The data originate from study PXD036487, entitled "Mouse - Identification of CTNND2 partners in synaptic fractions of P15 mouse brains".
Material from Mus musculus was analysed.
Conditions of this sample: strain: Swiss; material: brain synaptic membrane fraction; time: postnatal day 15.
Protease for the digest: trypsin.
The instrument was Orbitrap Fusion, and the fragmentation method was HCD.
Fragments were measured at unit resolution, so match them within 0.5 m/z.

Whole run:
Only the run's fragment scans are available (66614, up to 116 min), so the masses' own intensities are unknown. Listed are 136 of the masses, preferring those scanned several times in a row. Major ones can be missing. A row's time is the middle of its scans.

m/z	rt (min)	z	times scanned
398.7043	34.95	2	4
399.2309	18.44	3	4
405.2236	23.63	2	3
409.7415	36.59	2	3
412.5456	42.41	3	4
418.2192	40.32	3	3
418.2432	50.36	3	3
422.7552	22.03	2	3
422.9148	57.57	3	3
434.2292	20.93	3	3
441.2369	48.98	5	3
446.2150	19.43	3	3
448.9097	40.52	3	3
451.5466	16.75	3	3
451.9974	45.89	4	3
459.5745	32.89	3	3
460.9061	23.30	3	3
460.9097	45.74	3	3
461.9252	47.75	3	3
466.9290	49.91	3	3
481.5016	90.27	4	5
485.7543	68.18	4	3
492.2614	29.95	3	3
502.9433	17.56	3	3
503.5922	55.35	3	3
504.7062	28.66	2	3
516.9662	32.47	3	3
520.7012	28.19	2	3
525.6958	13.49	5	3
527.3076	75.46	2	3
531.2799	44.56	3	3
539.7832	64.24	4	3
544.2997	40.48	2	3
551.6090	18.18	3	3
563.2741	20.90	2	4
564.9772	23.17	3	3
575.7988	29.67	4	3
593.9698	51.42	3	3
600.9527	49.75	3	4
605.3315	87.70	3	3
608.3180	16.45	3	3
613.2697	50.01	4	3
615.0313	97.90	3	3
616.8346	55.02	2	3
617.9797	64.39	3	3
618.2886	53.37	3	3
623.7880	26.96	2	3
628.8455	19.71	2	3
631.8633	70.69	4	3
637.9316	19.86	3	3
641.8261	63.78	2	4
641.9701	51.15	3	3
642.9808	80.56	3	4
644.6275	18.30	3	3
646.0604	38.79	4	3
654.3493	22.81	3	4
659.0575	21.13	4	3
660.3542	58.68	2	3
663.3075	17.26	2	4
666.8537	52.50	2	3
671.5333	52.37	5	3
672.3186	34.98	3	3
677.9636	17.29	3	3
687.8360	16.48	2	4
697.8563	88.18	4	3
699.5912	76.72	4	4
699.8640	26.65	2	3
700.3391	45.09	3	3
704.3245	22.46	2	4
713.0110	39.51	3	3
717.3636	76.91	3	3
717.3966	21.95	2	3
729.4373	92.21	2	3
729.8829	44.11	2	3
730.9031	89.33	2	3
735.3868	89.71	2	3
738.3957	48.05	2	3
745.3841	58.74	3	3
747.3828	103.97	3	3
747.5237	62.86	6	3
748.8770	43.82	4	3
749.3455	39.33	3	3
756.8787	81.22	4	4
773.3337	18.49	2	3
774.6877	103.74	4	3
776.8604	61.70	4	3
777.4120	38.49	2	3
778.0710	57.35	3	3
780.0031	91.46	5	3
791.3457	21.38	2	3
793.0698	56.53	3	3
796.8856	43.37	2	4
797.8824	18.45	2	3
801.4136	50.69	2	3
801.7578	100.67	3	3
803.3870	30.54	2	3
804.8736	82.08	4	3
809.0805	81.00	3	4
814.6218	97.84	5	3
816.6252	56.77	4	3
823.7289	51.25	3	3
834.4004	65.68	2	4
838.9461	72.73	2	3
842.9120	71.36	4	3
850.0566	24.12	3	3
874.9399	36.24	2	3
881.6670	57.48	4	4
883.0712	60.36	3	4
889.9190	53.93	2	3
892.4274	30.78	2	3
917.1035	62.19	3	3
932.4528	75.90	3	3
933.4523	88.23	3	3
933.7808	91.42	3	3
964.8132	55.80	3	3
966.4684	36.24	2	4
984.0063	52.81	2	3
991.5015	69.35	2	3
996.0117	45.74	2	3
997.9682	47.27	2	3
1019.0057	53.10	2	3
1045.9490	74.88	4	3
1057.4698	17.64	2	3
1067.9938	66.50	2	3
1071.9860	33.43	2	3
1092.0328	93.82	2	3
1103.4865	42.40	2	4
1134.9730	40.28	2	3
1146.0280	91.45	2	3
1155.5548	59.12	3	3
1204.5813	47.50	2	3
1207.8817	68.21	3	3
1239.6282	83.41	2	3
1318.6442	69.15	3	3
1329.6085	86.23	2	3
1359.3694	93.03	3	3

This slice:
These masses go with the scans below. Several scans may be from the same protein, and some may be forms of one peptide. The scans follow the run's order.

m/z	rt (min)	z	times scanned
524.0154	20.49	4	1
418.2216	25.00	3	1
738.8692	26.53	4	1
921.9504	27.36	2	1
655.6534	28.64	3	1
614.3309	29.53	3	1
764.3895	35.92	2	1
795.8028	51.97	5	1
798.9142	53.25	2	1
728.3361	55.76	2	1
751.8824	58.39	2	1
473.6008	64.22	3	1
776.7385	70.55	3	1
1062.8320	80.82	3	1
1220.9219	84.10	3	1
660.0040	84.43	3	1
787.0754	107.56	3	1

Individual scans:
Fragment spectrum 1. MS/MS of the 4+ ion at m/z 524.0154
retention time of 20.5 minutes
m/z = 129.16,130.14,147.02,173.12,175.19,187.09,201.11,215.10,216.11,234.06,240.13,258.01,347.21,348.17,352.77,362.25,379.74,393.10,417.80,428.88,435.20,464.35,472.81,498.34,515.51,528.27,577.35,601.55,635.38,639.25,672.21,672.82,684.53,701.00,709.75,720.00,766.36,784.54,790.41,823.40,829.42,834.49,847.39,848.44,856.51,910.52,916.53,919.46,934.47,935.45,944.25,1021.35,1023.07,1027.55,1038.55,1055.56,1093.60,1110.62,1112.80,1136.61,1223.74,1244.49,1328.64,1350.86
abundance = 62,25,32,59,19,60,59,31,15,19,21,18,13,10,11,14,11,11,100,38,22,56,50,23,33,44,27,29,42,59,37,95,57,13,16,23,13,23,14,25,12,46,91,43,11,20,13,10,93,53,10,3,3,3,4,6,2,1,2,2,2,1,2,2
ID: KNRSDIAAAQQSGMSLSNSK (secure)
Source protein: Septin 8 (Septin8, B1AQZ0)
Peaks accounted for:
- y1, 147.02
- y2, 234.06
- y4, 435.20
- y6, 635.38
- y7, 766.36
- y8, 823.40
- y9, 910.52
- y10, 1038.55
- b5, 601.55
- b7 2+, 393.10
- b8, 856.51
- b8 2+, 428.88
- b9 2+, 464.35
- b10, 1055.56
- b10 2+, 528.27
- b10 3+, 352.77
- y1-H2O, 129.16
- y10-NH3, 1021.35
- a2, 215.10
- a10, 1027.55

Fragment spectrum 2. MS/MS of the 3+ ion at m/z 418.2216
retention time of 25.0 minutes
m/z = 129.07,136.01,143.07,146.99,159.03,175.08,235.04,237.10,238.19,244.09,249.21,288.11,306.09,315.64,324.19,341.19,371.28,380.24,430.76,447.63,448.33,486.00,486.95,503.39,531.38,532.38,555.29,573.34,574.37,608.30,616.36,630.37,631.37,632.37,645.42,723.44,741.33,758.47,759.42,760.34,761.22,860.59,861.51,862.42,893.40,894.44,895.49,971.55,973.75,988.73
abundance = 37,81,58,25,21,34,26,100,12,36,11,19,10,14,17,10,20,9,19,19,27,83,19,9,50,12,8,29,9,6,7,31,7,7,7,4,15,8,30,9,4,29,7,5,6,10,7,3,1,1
ID: TYQTEVDKLR (probable)
Source protein: CAP-Gly domain-containing linker protein 2 (Clip2, Q9Z0H8)
Peaks accounted for:
- y1, 175.08
- y2, 288.11
- y4, 531.38
- y5, 630.37
- y5 2+, 315.64
- y6, 759.42
- y6 2+, 380.24
- y7, 860.59
- y7 2+, 430.76
- y6-H2O 2+, 371.28
- y8-NH3, 971.55
- a2, 237.10
- immonium Y, 136.01
- y4 M+1, 532.38
- y5 M+1, 631.37
- y6 M+1, 760.34
- y7 M+1, 861.51

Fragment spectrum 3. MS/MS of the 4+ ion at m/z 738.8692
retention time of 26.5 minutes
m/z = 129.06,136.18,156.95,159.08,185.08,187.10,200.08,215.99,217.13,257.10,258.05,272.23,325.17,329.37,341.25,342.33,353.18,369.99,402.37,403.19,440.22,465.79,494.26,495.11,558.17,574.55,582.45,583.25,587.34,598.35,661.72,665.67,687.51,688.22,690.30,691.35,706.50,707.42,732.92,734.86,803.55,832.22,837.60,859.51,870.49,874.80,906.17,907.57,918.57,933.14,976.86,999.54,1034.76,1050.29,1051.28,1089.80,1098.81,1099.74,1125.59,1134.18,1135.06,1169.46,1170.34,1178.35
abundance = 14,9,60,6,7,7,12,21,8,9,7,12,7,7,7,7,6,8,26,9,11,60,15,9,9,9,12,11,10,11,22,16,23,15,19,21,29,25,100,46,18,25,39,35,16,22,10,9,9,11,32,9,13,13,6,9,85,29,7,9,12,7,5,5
ID: QAGLSSAAAPFSSDSPRPTHPSPQSSTRK (secure)
Source protein: Calmodulin-regulated spectrin-associated protein 2 (Camsap2, Q8C1B1)
Peaks accounted for:
- y6, 706.50
- y7, 803.55
- y7 2+, 402.37
- y9 2+, 494.26
- y15 2+, 832.22
- y17 2+, 933.14
- y18 2+, 976.86
- y19 2+, 1050.29
- y20 2+, 1098.81
- y20 3+, 732.92
- y21 2+, 1134.18
- y22 2+, 1169.46
- y27 3+, 918.57
- b2, 200.08
- b3, 257.10
- b4, 369.99
- b4-NH3, 353.18
- b5-NH3, 440.22
- b7-NH3, 598.35
- b19-H2O 2+, 906.17
- y1-H2O or b3 2+, 129.06
- a7 or y16-H2O 3+, 587.34

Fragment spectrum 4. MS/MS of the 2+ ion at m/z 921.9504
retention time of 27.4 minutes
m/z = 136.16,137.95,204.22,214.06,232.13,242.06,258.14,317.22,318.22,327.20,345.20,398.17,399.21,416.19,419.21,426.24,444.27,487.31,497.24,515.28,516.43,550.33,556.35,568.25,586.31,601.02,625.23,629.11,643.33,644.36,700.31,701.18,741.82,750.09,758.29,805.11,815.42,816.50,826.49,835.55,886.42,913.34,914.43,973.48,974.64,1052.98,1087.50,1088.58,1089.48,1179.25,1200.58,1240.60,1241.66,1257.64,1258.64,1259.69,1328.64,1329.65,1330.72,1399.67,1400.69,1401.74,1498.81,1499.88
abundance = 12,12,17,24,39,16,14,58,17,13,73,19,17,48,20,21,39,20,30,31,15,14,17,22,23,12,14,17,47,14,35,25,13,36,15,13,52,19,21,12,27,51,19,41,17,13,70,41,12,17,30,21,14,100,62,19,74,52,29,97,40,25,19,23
ID: SSGLVAAGLNSAGDSHSQGK (secure)
Source protein: Dendrin (Ddn, Q80TS7)
Peaks accounted for:
- y4, 419.21
- y5, 556.35
- y7, 758.29
- y8, 815.42
- y9, 886.42
- y10, 973.48
- y11, 1087.50
- y12, 1200.58
- y12 2+, 601.02
- y13, 1257.64
- y14, 1328.64
- y15, 1399.67
- y15 2+, 700.31
- y16, 1498.81
- y16 2+, 750.09
- b3, 232.13
- b4, 345.20
- b5, 444.27
- b6, 515.28
- b7, 586.31
- y13-NH3, 1240.60
- b3-H2O, 214.06
- b4-H2O, 327.20
- b5-H2O, 426.24
- b6-H2O, 497.24
- b7-H2O, 568.25
- a4, 317.22
- y2 or a3, 204.22
- a6 or y10 2+, 487.31
- y6-H2O or b8-H2O, 625.23
- y6 or b8, 643.33
- precursor-H2O 2+, 913.34
- y8 M+1, 816.50
- y10 M+1, 974.64
- y11 M+1, 1088.58
- y13-NH3 M+1, 1241.66
- y13 M+1, 1258.64
- y14 M+1, 1329.65
- y15 M+1, 1400.69

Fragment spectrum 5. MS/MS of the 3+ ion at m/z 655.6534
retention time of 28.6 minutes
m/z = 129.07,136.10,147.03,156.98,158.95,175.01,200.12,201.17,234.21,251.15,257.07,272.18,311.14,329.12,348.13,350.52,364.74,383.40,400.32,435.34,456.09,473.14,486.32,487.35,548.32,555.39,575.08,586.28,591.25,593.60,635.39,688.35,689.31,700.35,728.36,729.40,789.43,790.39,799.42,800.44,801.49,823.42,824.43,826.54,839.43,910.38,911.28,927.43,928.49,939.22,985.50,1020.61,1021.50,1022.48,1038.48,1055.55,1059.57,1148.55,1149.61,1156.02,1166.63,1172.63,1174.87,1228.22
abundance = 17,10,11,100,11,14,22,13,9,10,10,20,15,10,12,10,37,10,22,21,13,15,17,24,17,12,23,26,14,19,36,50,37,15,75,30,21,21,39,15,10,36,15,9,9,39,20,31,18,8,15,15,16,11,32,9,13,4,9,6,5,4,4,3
Relative to scan 1, the neutral mass is about 128.09 Da lighter. Shared peaks include scan 1's y1, y2, y4, y6, y8 and y10. Shifted by that mass, divided by the ion's charge: that scan's b5 to 473.14 (b4 here), b7 2+ to 329.12 (b6 2+ here), b8 to 728.36 (b7 here), b8 2+ to 364.74 (b7 2+ here), b9 2+ to 400.32 (b8 2+ here).
ID: NRSDIAAAQQSGMSLSNSK (secure)
Source protein: Septin 8 (Septin8, B1AQZ0)
Peaks accounted for:
- y1, 147.03
- y2, 234.21
- y3, 348.13
- y4, 435.34
- y5, 548.32
- y6, 635.39
- y8, 823.42
- y10, 1038.48
- y11, 1166.63
- b2 2+, 136.10
- b4, 473.14
- b5, 586.28
- b6 2+, 329.12
- b7, 728.36
- b7 2+, 364.74
- b8, 799.42
- b8 2+, 400.32
- b9, 927.43
- b10, 1055.55
- y1-H2O, 129.07
- y10-NH3, 1021.50
- y11-H2O, 1148.55
- b12-H2O 2+, 591.25
- a7 or b14-H2O 2+, 700.35
- y9 or b18 2+, 910.38
- b7 M+1, 729.40
- b8 M+1, 800.44
- y8 M+1, 824.43
- b9 M+1, 928.49
- y10-NH3 M+1, 1022.48

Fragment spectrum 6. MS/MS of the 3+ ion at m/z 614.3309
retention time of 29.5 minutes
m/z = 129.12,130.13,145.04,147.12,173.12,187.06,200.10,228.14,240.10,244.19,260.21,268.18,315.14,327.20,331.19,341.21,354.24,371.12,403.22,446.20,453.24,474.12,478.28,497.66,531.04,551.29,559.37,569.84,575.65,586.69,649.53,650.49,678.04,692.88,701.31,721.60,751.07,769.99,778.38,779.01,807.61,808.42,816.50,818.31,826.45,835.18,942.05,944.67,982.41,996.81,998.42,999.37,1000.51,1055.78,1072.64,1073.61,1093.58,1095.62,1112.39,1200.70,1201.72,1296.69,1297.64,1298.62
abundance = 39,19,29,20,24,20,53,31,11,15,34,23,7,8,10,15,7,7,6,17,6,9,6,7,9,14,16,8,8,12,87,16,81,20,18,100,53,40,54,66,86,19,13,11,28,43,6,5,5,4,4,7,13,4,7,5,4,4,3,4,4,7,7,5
ID: ATLNSGPGAQQKEIGELK (secure)
Source protein: CAP-Gly domain-containing linker protein 2 (Clip2, Q9Z0H8)
Peaks accounted for:
- y1, 147.12
- y2, 260.21
- y4, 446.20
- y5, 559.37
- y7, 816.50
- y8, 944.67
- y9, 1072.64
- y11, 1200.70
- y12, 1297.64
- y12 2+, 649.53
- y13 2+, 678.04
- y14 2+, 721.60
- y15 2+, 778.38
- y16 2+, 835.18
- b2, 173.12
- b5 2+, 244.19
- y1-H2O, 129.12
- y3-H2O, 371.12
- b3-H2O, 268.18
- a2, 145.04
- y9 M+1, 1073.61
- y12 M+1, 1298.62

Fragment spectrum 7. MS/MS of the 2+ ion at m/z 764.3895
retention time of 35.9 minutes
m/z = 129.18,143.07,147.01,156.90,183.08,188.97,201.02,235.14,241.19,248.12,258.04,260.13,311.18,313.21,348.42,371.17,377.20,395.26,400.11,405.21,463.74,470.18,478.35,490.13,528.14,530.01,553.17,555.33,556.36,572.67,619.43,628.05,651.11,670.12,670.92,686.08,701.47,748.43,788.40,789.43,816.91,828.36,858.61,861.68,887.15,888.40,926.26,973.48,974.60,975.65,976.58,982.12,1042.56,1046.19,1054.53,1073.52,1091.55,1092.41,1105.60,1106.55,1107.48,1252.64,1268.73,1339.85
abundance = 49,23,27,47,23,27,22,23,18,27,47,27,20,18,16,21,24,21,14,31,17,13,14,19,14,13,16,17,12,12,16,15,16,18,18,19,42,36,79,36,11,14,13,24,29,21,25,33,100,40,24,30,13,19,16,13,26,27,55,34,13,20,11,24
ID: STSFMSVSPSKEIK (secure)
Source protein: DEP domain-containing mTOR-interacting protein (Deptor, Q570Y9)
Peaks accounted for:
- y1, 147.01
- y2, 260.13
- y6, 701.47
- y7, 788.40
- y9, 974.60
- y10, 1105.60
- y10 2+, 553.17
- y11, 1252.64
- y12, 1339.85
- b2, 188.97
- b12, 1268.73
- y1-H2O, 129.18
- y3-H2O, 371.17
- b3-H2O, 258.04
- b4-H2O, 405.21
- a3, 248.12
- y7 M+1, 789.43
- y9 M+1, 975.65
- y10 M+1, 1106.55

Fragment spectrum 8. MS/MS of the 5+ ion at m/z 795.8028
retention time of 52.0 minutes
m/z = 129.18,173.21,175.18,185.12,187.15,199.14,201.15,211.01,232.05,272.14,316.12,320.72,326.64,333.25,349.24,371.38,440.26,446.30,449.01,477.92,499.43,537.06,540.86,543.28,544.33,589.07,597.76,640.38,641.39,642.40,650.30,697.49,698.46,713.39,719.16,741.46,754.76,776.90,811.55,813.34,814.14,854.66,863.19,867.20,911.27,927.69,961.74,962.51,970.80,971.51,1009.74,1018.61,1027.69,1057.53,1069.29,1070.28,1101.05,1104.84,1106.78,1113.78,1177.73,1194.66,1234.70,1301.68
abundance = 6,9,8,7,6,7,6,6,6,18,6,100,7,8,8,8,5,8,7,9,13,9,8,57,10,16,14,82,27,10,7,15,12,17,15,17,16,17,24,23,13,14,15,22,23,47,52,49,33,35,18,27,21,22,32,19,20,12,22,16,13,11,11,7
ID: LTRQPTAEGSGSDTHSVESLTAQNLSLHSGTATPPLTGR (secure)
Source protein: CAP-Gly domain-containing linker protein 2 (Clip2, Q9Z0H8)
Peaks accounted for:
- y1, 175.18
- y2, 232.05
- y3, 333.25
- y4, 446.30
- y5, 543.28
- y5 2+, 272.14
- y6, 640.38
- y6 2+, 320.72
- y7, 741.46
- y11, 1057.53
- y12, 1194.66
- y12 2+, 597.76
- y16 2+, 811.55
- y18 2+, 911.27
- y19 2+, 961.74
- b4, 499.43
- b6, 697.49
- b6 2+, 349.24
- b9 2+, 477.92
- b17 2+, 863.19
- b18 2+, 927.69
- b19 2+, 970.80
- b20 2+, 1027.69
- b21 3+, 719.16
- b22 2+, 1113.78
- b23 2+, 1177.73
- b24 2+, 1234.70
- y3-NH3, 316.12
- a2, 187.15
- b16 2+ or y24 3+, 813.34
- y5 M+1, 544.33
- y6 M+1, 641.39

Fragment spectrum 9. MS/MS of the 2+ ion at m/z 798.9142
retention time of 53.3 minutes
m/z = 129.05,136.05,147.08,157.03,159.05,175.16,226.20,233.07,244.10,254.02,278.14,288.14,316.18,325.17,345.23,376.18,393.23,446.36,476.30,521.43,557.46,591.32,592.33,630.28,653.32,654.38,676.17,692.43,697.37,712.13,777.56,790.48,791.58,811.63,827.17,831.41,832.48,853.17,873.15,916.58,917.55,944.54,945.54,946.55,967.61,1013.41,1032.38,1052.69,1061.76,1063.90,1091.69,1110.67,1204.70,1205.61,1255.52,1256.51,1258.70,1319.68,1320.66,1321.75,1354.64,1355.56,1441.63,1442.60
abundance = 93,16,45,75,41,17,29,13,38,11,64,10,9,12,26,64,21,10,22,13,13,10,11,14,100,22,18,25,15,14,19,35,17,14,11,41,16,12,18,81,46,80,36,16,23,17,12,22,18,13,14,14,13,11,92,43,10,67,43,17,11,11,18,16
ID: NRVFISNIPYDMK (secure)
Source protein: Myelin expression factor 2 (Myef2, Q8C854)
Peaks accounted for:
- y1, 147.08
- y2, 278.14
- y3, 393.23
- y5, 653.32
- y8, 967.61
- b5, 630.28
- b7, 831.41
- b8, 944.54
- b9 2+, 521.43
- b10, 1204.70
- b11, 1319.68
- y1-H2O, 129.05
- y3-NH3, 376.18
- immonium Y, 136.05
- y5 M+1, 654.38
- b7 M+1, 832.48
- b8 M+1, 945.54
- b10 M+1, 1205.61
- b11 M+1, 1320.66

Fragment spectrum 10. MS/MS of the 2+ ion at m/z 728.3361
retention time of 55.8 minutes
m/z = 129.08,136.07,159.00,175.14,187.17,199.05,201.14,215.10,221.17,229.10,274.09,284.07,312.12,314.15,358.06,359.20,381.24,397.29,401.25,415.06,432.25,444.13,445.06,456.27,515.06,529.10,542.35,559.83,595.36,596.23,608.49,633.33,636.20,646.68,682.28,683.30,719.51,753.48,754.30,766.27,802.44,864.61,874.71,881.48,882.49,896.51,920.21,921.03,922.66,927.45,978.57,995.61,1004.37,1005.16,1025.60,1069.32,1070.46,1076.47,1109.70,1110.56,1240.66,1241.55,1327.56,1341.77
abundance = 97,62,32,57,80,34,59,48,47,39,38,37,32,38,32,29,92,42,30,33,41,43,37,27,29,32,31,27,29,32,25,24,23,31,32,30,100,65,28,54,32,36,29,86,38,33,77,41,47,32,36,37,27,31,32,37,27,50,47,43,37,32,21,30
ID: QSMDIQASYWAR (secure)
Source protein: Dendrin (Ddn, Q80TS7)
Peaks accounted for:
- y1, 175.14
- y3, 432.25
- y4, 595.36
- y5, 682.28
- y6, 753.48
- y7, 881.48
- y9, 1109.70
- y10, 1240.66
- y11, 1327.56
- precursor-H2O 2+, 719.51
- immonium Y, 136.07
- immonium W, 159.00
- y6 M+1, 754.30
- y7 M+1, 882.49
- y10 M+1, 1241.55

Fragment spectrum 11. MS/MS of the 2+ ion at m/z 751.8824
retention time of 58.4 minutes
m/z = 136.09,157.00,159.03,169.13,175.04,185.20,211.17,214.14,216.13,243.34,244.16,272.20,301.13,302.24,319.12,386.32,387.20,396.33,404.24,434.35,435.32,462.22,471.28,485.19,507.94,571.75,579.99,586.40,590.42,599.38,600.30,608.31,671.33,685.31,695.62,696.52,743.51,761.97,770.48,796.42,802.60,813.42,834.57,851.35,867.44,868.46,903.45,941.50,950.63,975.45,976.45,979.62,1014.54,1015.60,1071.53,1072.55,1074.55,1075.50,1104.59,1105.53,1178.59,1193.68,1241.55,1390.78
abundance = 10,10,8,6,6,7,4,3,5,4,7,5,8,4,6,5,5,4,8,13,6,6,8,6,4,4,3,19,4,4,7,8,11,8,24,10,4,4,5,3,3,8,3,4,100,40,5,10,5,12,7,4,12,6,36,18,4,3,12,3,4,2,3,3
ID: SSSGLGFPVGEVNPR (secure)
Source protein: Dendrin (Ddn, Q80TS7)
Peaks accounted for:
- y2, 272.20
- y3, 386.32
- y4, 485.19
- y6, 671.33
- y7, 770.48
- y8, 867.44
- y8 2+, 434.35
- y9, 1014.54
- y9 2+, 507.94
- y10, 1071.53
- y12, 1241.55
- b4, 319.12
- b3-H2O, 244.16
- b4-H2O, 301.13
- b6-H2O, 471.28
- a5, 404.24
- a7, 608.31
- b2-H2O or y1-H2O, 157.00
- y8 M+1, 868.46
- y9 M+1, 1015.60
- y10 M+1, 1072.55

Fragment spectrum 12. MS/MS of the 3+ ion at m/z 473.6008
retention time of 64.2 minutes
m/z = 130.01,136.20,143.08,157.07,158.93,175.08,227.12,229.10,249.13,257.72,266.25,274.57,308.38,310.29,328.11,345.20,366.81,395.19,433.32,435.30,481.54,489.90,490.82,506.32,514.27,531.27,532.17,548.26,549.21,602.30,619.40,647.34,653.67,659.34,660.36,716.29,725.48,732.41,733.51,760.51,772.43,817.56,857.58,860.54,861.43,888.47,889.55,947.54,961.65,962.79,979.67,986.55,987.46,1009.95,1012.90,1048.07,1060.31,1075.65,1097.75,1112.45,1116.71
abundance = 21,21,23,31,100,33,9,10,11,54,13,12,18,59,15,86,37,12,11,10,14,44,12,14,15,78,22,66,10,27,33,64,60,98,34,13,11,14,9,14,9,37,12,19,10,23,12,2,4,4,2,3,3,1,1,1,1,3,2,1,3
ID: IYRDVLGAWGLR (secure)
Source protein: Dendrin (Ddn, Q80TS7)
Peaks accounted for:
- y1, 175.08
- y3, 345.20
- y4, 531.27
- y4 2+, 266.25
- y5, 602.30
- y6, 659.34
- y7, 772.43
- y9, 986.55
- y11 2+, 653.67
- b3, 433.32
- b4, 548.26
- b4 2+, 274.57
- b5, 647.34
- b6, 760.51
- b7, 817.56
- b8, 888.47
- y1-H2O, 157.07
- y3-NH3, 328.11
- y4-NH3, 514.27
- a2, 249.13
- immonium Y, 136.20
- immonium W, 158.93
- y4 M+1, 532.17
- b4 M+1, 549.21
- y6 M+1, 660.36
- b8 M+1, 889.55

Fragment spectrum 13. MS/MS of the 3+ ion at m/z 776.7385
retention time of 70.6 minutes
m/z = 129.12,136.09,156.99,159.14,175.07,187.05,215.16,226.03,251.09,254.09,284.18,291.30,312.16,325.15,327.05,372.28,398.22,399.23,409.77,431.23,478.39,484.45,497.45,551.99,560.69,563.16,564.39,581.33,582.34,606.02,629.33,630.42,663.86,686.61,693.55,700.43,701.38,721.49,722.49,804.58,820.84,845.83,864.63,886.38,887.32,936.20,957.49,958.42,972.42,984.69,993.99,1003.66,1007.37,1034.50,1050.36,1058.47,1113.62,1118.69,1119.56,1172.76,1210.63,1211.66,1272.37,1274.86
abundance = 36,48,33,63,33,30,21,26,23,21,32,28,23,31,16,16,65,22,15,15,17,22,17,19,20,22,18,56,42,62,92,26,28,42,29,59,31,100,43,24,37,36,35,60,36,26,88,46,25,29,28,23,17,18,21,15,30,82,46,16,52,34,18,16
ID: APRPSVLPQGDPGVAWAGPWGGR (secure)
Source protein: Dendrin (Ddn, Q80TS7)
Peaks accounted for:
- y1, 175.07
- y6, 629.33
- y7, 700.43
- y8, 886.38
- y9, 957.49
- y11, 1113.62
- y12, 1210.63
- y12 2+, 606.02
- y16 2+, 804.58
- b3, 325.15
- b7, 721.49
- b8 2+, 409.77
- b10, 1003.66
- b11, 1118.69
- b14 2+, 686.61
- y2-NH3, 215.16
- y20-NH3 2+ or y20-H2O 2+, 993.99
- immonium W, 159.14
- y6 M+1, 630.42
- y7 M+1, 701.38
- b7 M+1, 722.49
- y8 M+1, 887.32
- y9 M+1, 958.42
- b11 M+1, 1119.56
- y12 M+1, 1211.66

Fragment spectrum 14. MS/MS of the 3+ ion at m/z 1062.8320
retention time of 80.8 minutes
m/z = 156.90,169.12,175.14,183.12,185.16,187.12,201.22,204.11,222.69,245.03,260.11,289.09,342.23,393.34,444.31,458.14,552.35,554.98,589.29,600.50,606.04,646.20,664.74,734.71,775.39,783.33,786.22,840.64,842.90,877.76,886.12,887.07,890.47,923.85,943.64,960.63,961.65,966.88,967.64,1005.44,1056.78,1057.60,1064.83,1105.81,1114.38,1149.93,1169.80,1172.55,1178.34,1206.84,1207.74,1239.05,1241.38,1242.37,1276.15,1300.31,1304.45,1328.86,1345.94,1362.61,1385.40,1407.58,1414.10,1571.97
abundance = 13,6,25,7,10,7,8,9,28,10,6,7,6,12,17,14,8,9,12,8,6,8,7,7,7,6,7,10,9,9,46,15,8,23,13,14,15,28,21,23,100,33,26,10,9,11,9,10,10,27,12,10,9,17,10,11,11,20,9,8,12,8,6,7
ID: [Acetyl]-MDEGGGGEGGSVPEDLSLEEREELLDIRR (secure)
Source protein: Cytohesin-3 (Cyth3, O08967)
Peaks accounted for:
- y1, 175.14
- y3, 444.31
- y3 2+, 222.69
- y6 2+, 393.34
- y9 2+, 600.50
- y10, 1328.86
- y15 2+, 943.64
- y17 2+, 1056.78
- y19 2+, 1149.93
- y20 2+, 1178.34
- y21 2+, 1206.84
- y26 2+, 1385.40
- y26 3+, 923.85
- y27 3+, 966.88
- y28 3+, 1005.44
- b2, 289.09
- b6, 589.29
- b7, 646.20
- b8, 775.39
- b13, 1172.55
- y7 2+ or b4-NH3, 458.14
- y14 2+ or y24 3+, 886.12

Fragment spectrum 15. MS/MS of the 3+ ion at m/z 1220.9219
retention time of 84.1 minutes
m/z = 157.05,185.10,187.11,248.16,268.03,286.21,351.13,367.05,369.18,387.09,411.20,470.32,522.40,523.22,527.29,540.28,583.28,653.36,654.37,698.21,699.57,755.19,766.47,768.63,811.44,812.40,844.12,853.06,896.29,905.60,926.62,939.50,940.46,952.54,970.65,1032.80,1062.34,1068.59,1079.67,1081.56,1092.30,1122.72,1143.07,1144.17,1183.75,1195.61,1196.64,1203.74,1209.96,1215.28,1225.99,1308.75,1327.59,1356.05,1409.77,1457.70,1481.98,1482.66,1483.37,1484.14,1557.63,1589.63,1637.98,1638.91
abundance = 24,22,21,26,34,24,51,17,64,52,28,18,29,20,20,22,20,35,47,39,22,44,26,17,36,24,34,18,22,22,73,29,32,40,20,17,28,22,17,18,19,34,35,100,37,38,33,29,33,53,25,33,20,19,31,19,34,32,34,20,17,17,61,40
ID: SPTTPVDPERQWNLTSPSEETLNEGEILEYTK (secure)
Source protein: Calmodulin-regulated spectrin-associated protein 2 (Camsap2, Q8C1B1)
Peaks accounted for:
- y2, 248.16
- y3, 411.20
- y4, 540.28
- y5, 653.36
- y6, 766.47
- y8, 952.54
- y9, 1081.56
- y10, 1195.61
- y11, 1308.75
- y12, 1409.77
- y16 2+, 926.62
- y25 2+, 1481.98
- y27 2+, 1589.63
- y28 2+, 1637.98
- y28 3+, 1092.30
- b2, 185.10
- b3, 286.21
- b4, 387.09
- b6, 583.28
- b13 2+, 755.19
- b14 2+, 811.44
- b16 2+, 905.60
- b19 2+, 1062.34
- b4-H2O, 369.18
- a2, 157.05
- b7 or b12 2+, 698.21
- precursor-H2O 3+, 1215.28
- y10 M+1, 1196.64

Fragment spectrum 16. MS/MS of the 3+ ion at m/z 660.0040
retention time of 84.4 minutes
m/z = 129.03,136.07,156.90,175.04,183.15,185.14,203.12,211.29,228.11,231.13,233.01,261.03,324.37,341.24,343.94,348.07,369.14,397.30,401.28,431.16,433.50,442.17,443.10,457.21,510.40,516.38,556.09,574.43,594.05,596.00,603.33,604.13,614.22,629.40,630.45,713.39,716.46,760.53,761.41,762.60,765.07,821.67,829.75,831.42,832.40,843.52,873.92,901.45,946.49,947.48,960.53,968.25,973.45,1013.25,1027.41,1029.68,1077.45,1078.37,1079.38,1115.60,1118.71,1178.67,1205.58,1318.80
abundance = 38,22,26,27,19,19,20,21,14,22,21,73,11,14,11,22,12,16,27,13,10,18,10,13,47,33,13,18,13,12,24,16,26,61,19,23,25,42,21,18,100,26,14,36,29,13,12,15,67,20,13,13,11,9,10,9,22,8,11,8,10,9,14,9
ID: TGKTPEVSTMDAMLDLIR (secure)
Source protein: Excitatory amino acid transporter 3 (Slc1a1, P51906)
Peaks accounted for:
- y1, 175.04
- y3, 401.28
- y4, 516.38
- y5, 629.40
- y6, 760.53
- y7, 831.42
- y8, 946.49
- y9, 1077.45
- y10, 1178.67
- b6, 614.22
- b7, 713.39
- b9, 901.45
- b11 2+, 574.43
- b9-H2O 2+, 442.17
- y5 M+1, 630.45
- y6 M+1, 761.41
- y8 M+1, 947.48
- y9 M+1, 1078.37

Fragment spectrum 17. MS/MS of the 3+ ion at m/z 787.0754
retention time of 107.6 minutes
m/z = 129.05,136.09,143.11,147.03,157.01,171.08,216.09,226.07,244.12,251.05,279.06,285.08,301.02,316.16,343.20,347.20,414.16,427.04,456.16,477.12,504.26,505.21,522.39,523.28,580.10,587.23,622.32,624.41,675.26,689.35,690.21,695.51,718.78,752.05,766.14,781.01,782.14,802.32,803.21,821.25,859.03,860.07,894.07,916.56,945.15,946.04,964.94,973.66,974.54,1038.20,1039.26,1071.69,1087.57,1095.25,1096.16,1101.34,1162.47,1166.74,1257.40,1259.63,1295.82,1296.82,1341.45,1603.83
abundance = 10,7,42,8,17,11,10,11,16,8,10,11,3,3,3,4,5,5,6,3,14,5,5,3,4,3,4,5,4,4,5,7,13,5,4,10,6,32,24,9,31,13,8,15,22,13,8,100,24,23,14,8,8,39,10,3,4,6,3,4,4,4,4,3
ID: GINEGGDLPEELLRNLYESIK (secure)
Source protein: Cytohesin-3 (Cyth3, O08967)
Peaks accounted for:
- y1, 147.03
- y3, 347.20
- y11 2+, 689.35
- y13, 1603.83
- y13 2+, 802.32
- y14 2+, 859.03
- y15 2+, 916.56
- y16 2+, 945.15
- y17 2+, 973.66
- y18 2+, 1038.20
- y19 2+, 1095.25
- b2, 171.08
- b3, 285.08
- b4, 414.16
- y1-H2O, 129.05
- y5-NH3, 622.32
- a2, 143.11
- y17-H2O 2+ or y17-NH3 2+, 964.94
- precursor-H2O 3+, 781.01
- immonium Y, 136.09

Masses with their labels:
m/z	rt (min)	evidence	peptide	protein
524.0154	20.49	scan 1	KNRSDIAAAQQSGMSLSNSK	Septin8
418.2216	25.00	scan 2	TYQTEVDKLR	Clip2
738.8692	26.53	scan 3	QAGLSSAAAPFSSDSPRPTHPSPQSSTRK	Camsap2
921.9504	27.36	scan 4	SSGLVAAGLNSAGDSHSQGK	Ddn
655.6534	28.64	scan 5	NRSDIAAAQQSGMSLSNSK	Septin8
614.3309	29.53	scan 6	ATLNSGPGAQQKEIGELK	Clip2
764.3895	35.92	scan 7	STSFMSVSPSKEIK	Deptor
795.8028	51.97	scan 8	LTRQPTAEGSGSDTHSVESLTAQNLSLHSGTATPPLTGR	Clip2
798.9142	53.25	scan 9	NRVFISNIPYDMK	Myef2
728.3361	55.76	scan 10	QSMDIQASYWAR	Ddn
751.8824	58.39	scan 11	SSSGLGFPVGEVNPR	Ddn
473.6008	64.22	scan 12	IYRDVLGAWGLR	Ddn
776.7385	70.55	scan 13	APRPSVLPQGDPGVAWAGPWGGR	Ddn
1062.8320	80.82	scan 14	[Acetyl]-MDEGGGGEGGSVPEDLSLEEREELLDIRR	Cyth3
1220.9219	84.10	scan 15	SPTTPVDPERQWNLTSPSEETLNEGEILEYTK	Camsap2
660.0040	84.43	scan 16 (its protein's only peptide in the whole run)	TGKTPEVSTMDAMLDLIR	Slc1a1 (rests on one peptide)
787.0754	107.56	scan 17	GINEGGDLPEELLRNLYESIK	Cyth3

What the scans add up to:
- Scans 1 and 5: 2 peptides of Septin 8 (Septin8, B1AQZ0). These scans cover residues 428-447 of its 484 residues.
- Scans 2, 6 and 8: 3 peptides of CAP-Gly domain-containing linker protein 2 (Clip2, Q9Z0H8). These scans cover residues 146-184, 574-583 and 634-651 of its 1047 residues.
- Scans 3 and 15: 2 peptides of Calmodulin-regulated spectrin-associated protein 2 (Camsap2, Q8C1B1). These scans cover residues 836-867 and 922-950 of its 1461 residues.
- Scans 4, 10, 11, 12 and 13: 5 peptides of Dendrin (Ddn, Q80TS7). These scans cover residues 53-64, 174-196, 277-288, 317-336 and 545-559 of its 710 residues.
- Scans 14 and 17: 2 peptides of Cytohesin-3 (Cyth3, O08967). These scans cover residues 1-29 and 224-244 of its 399 residues.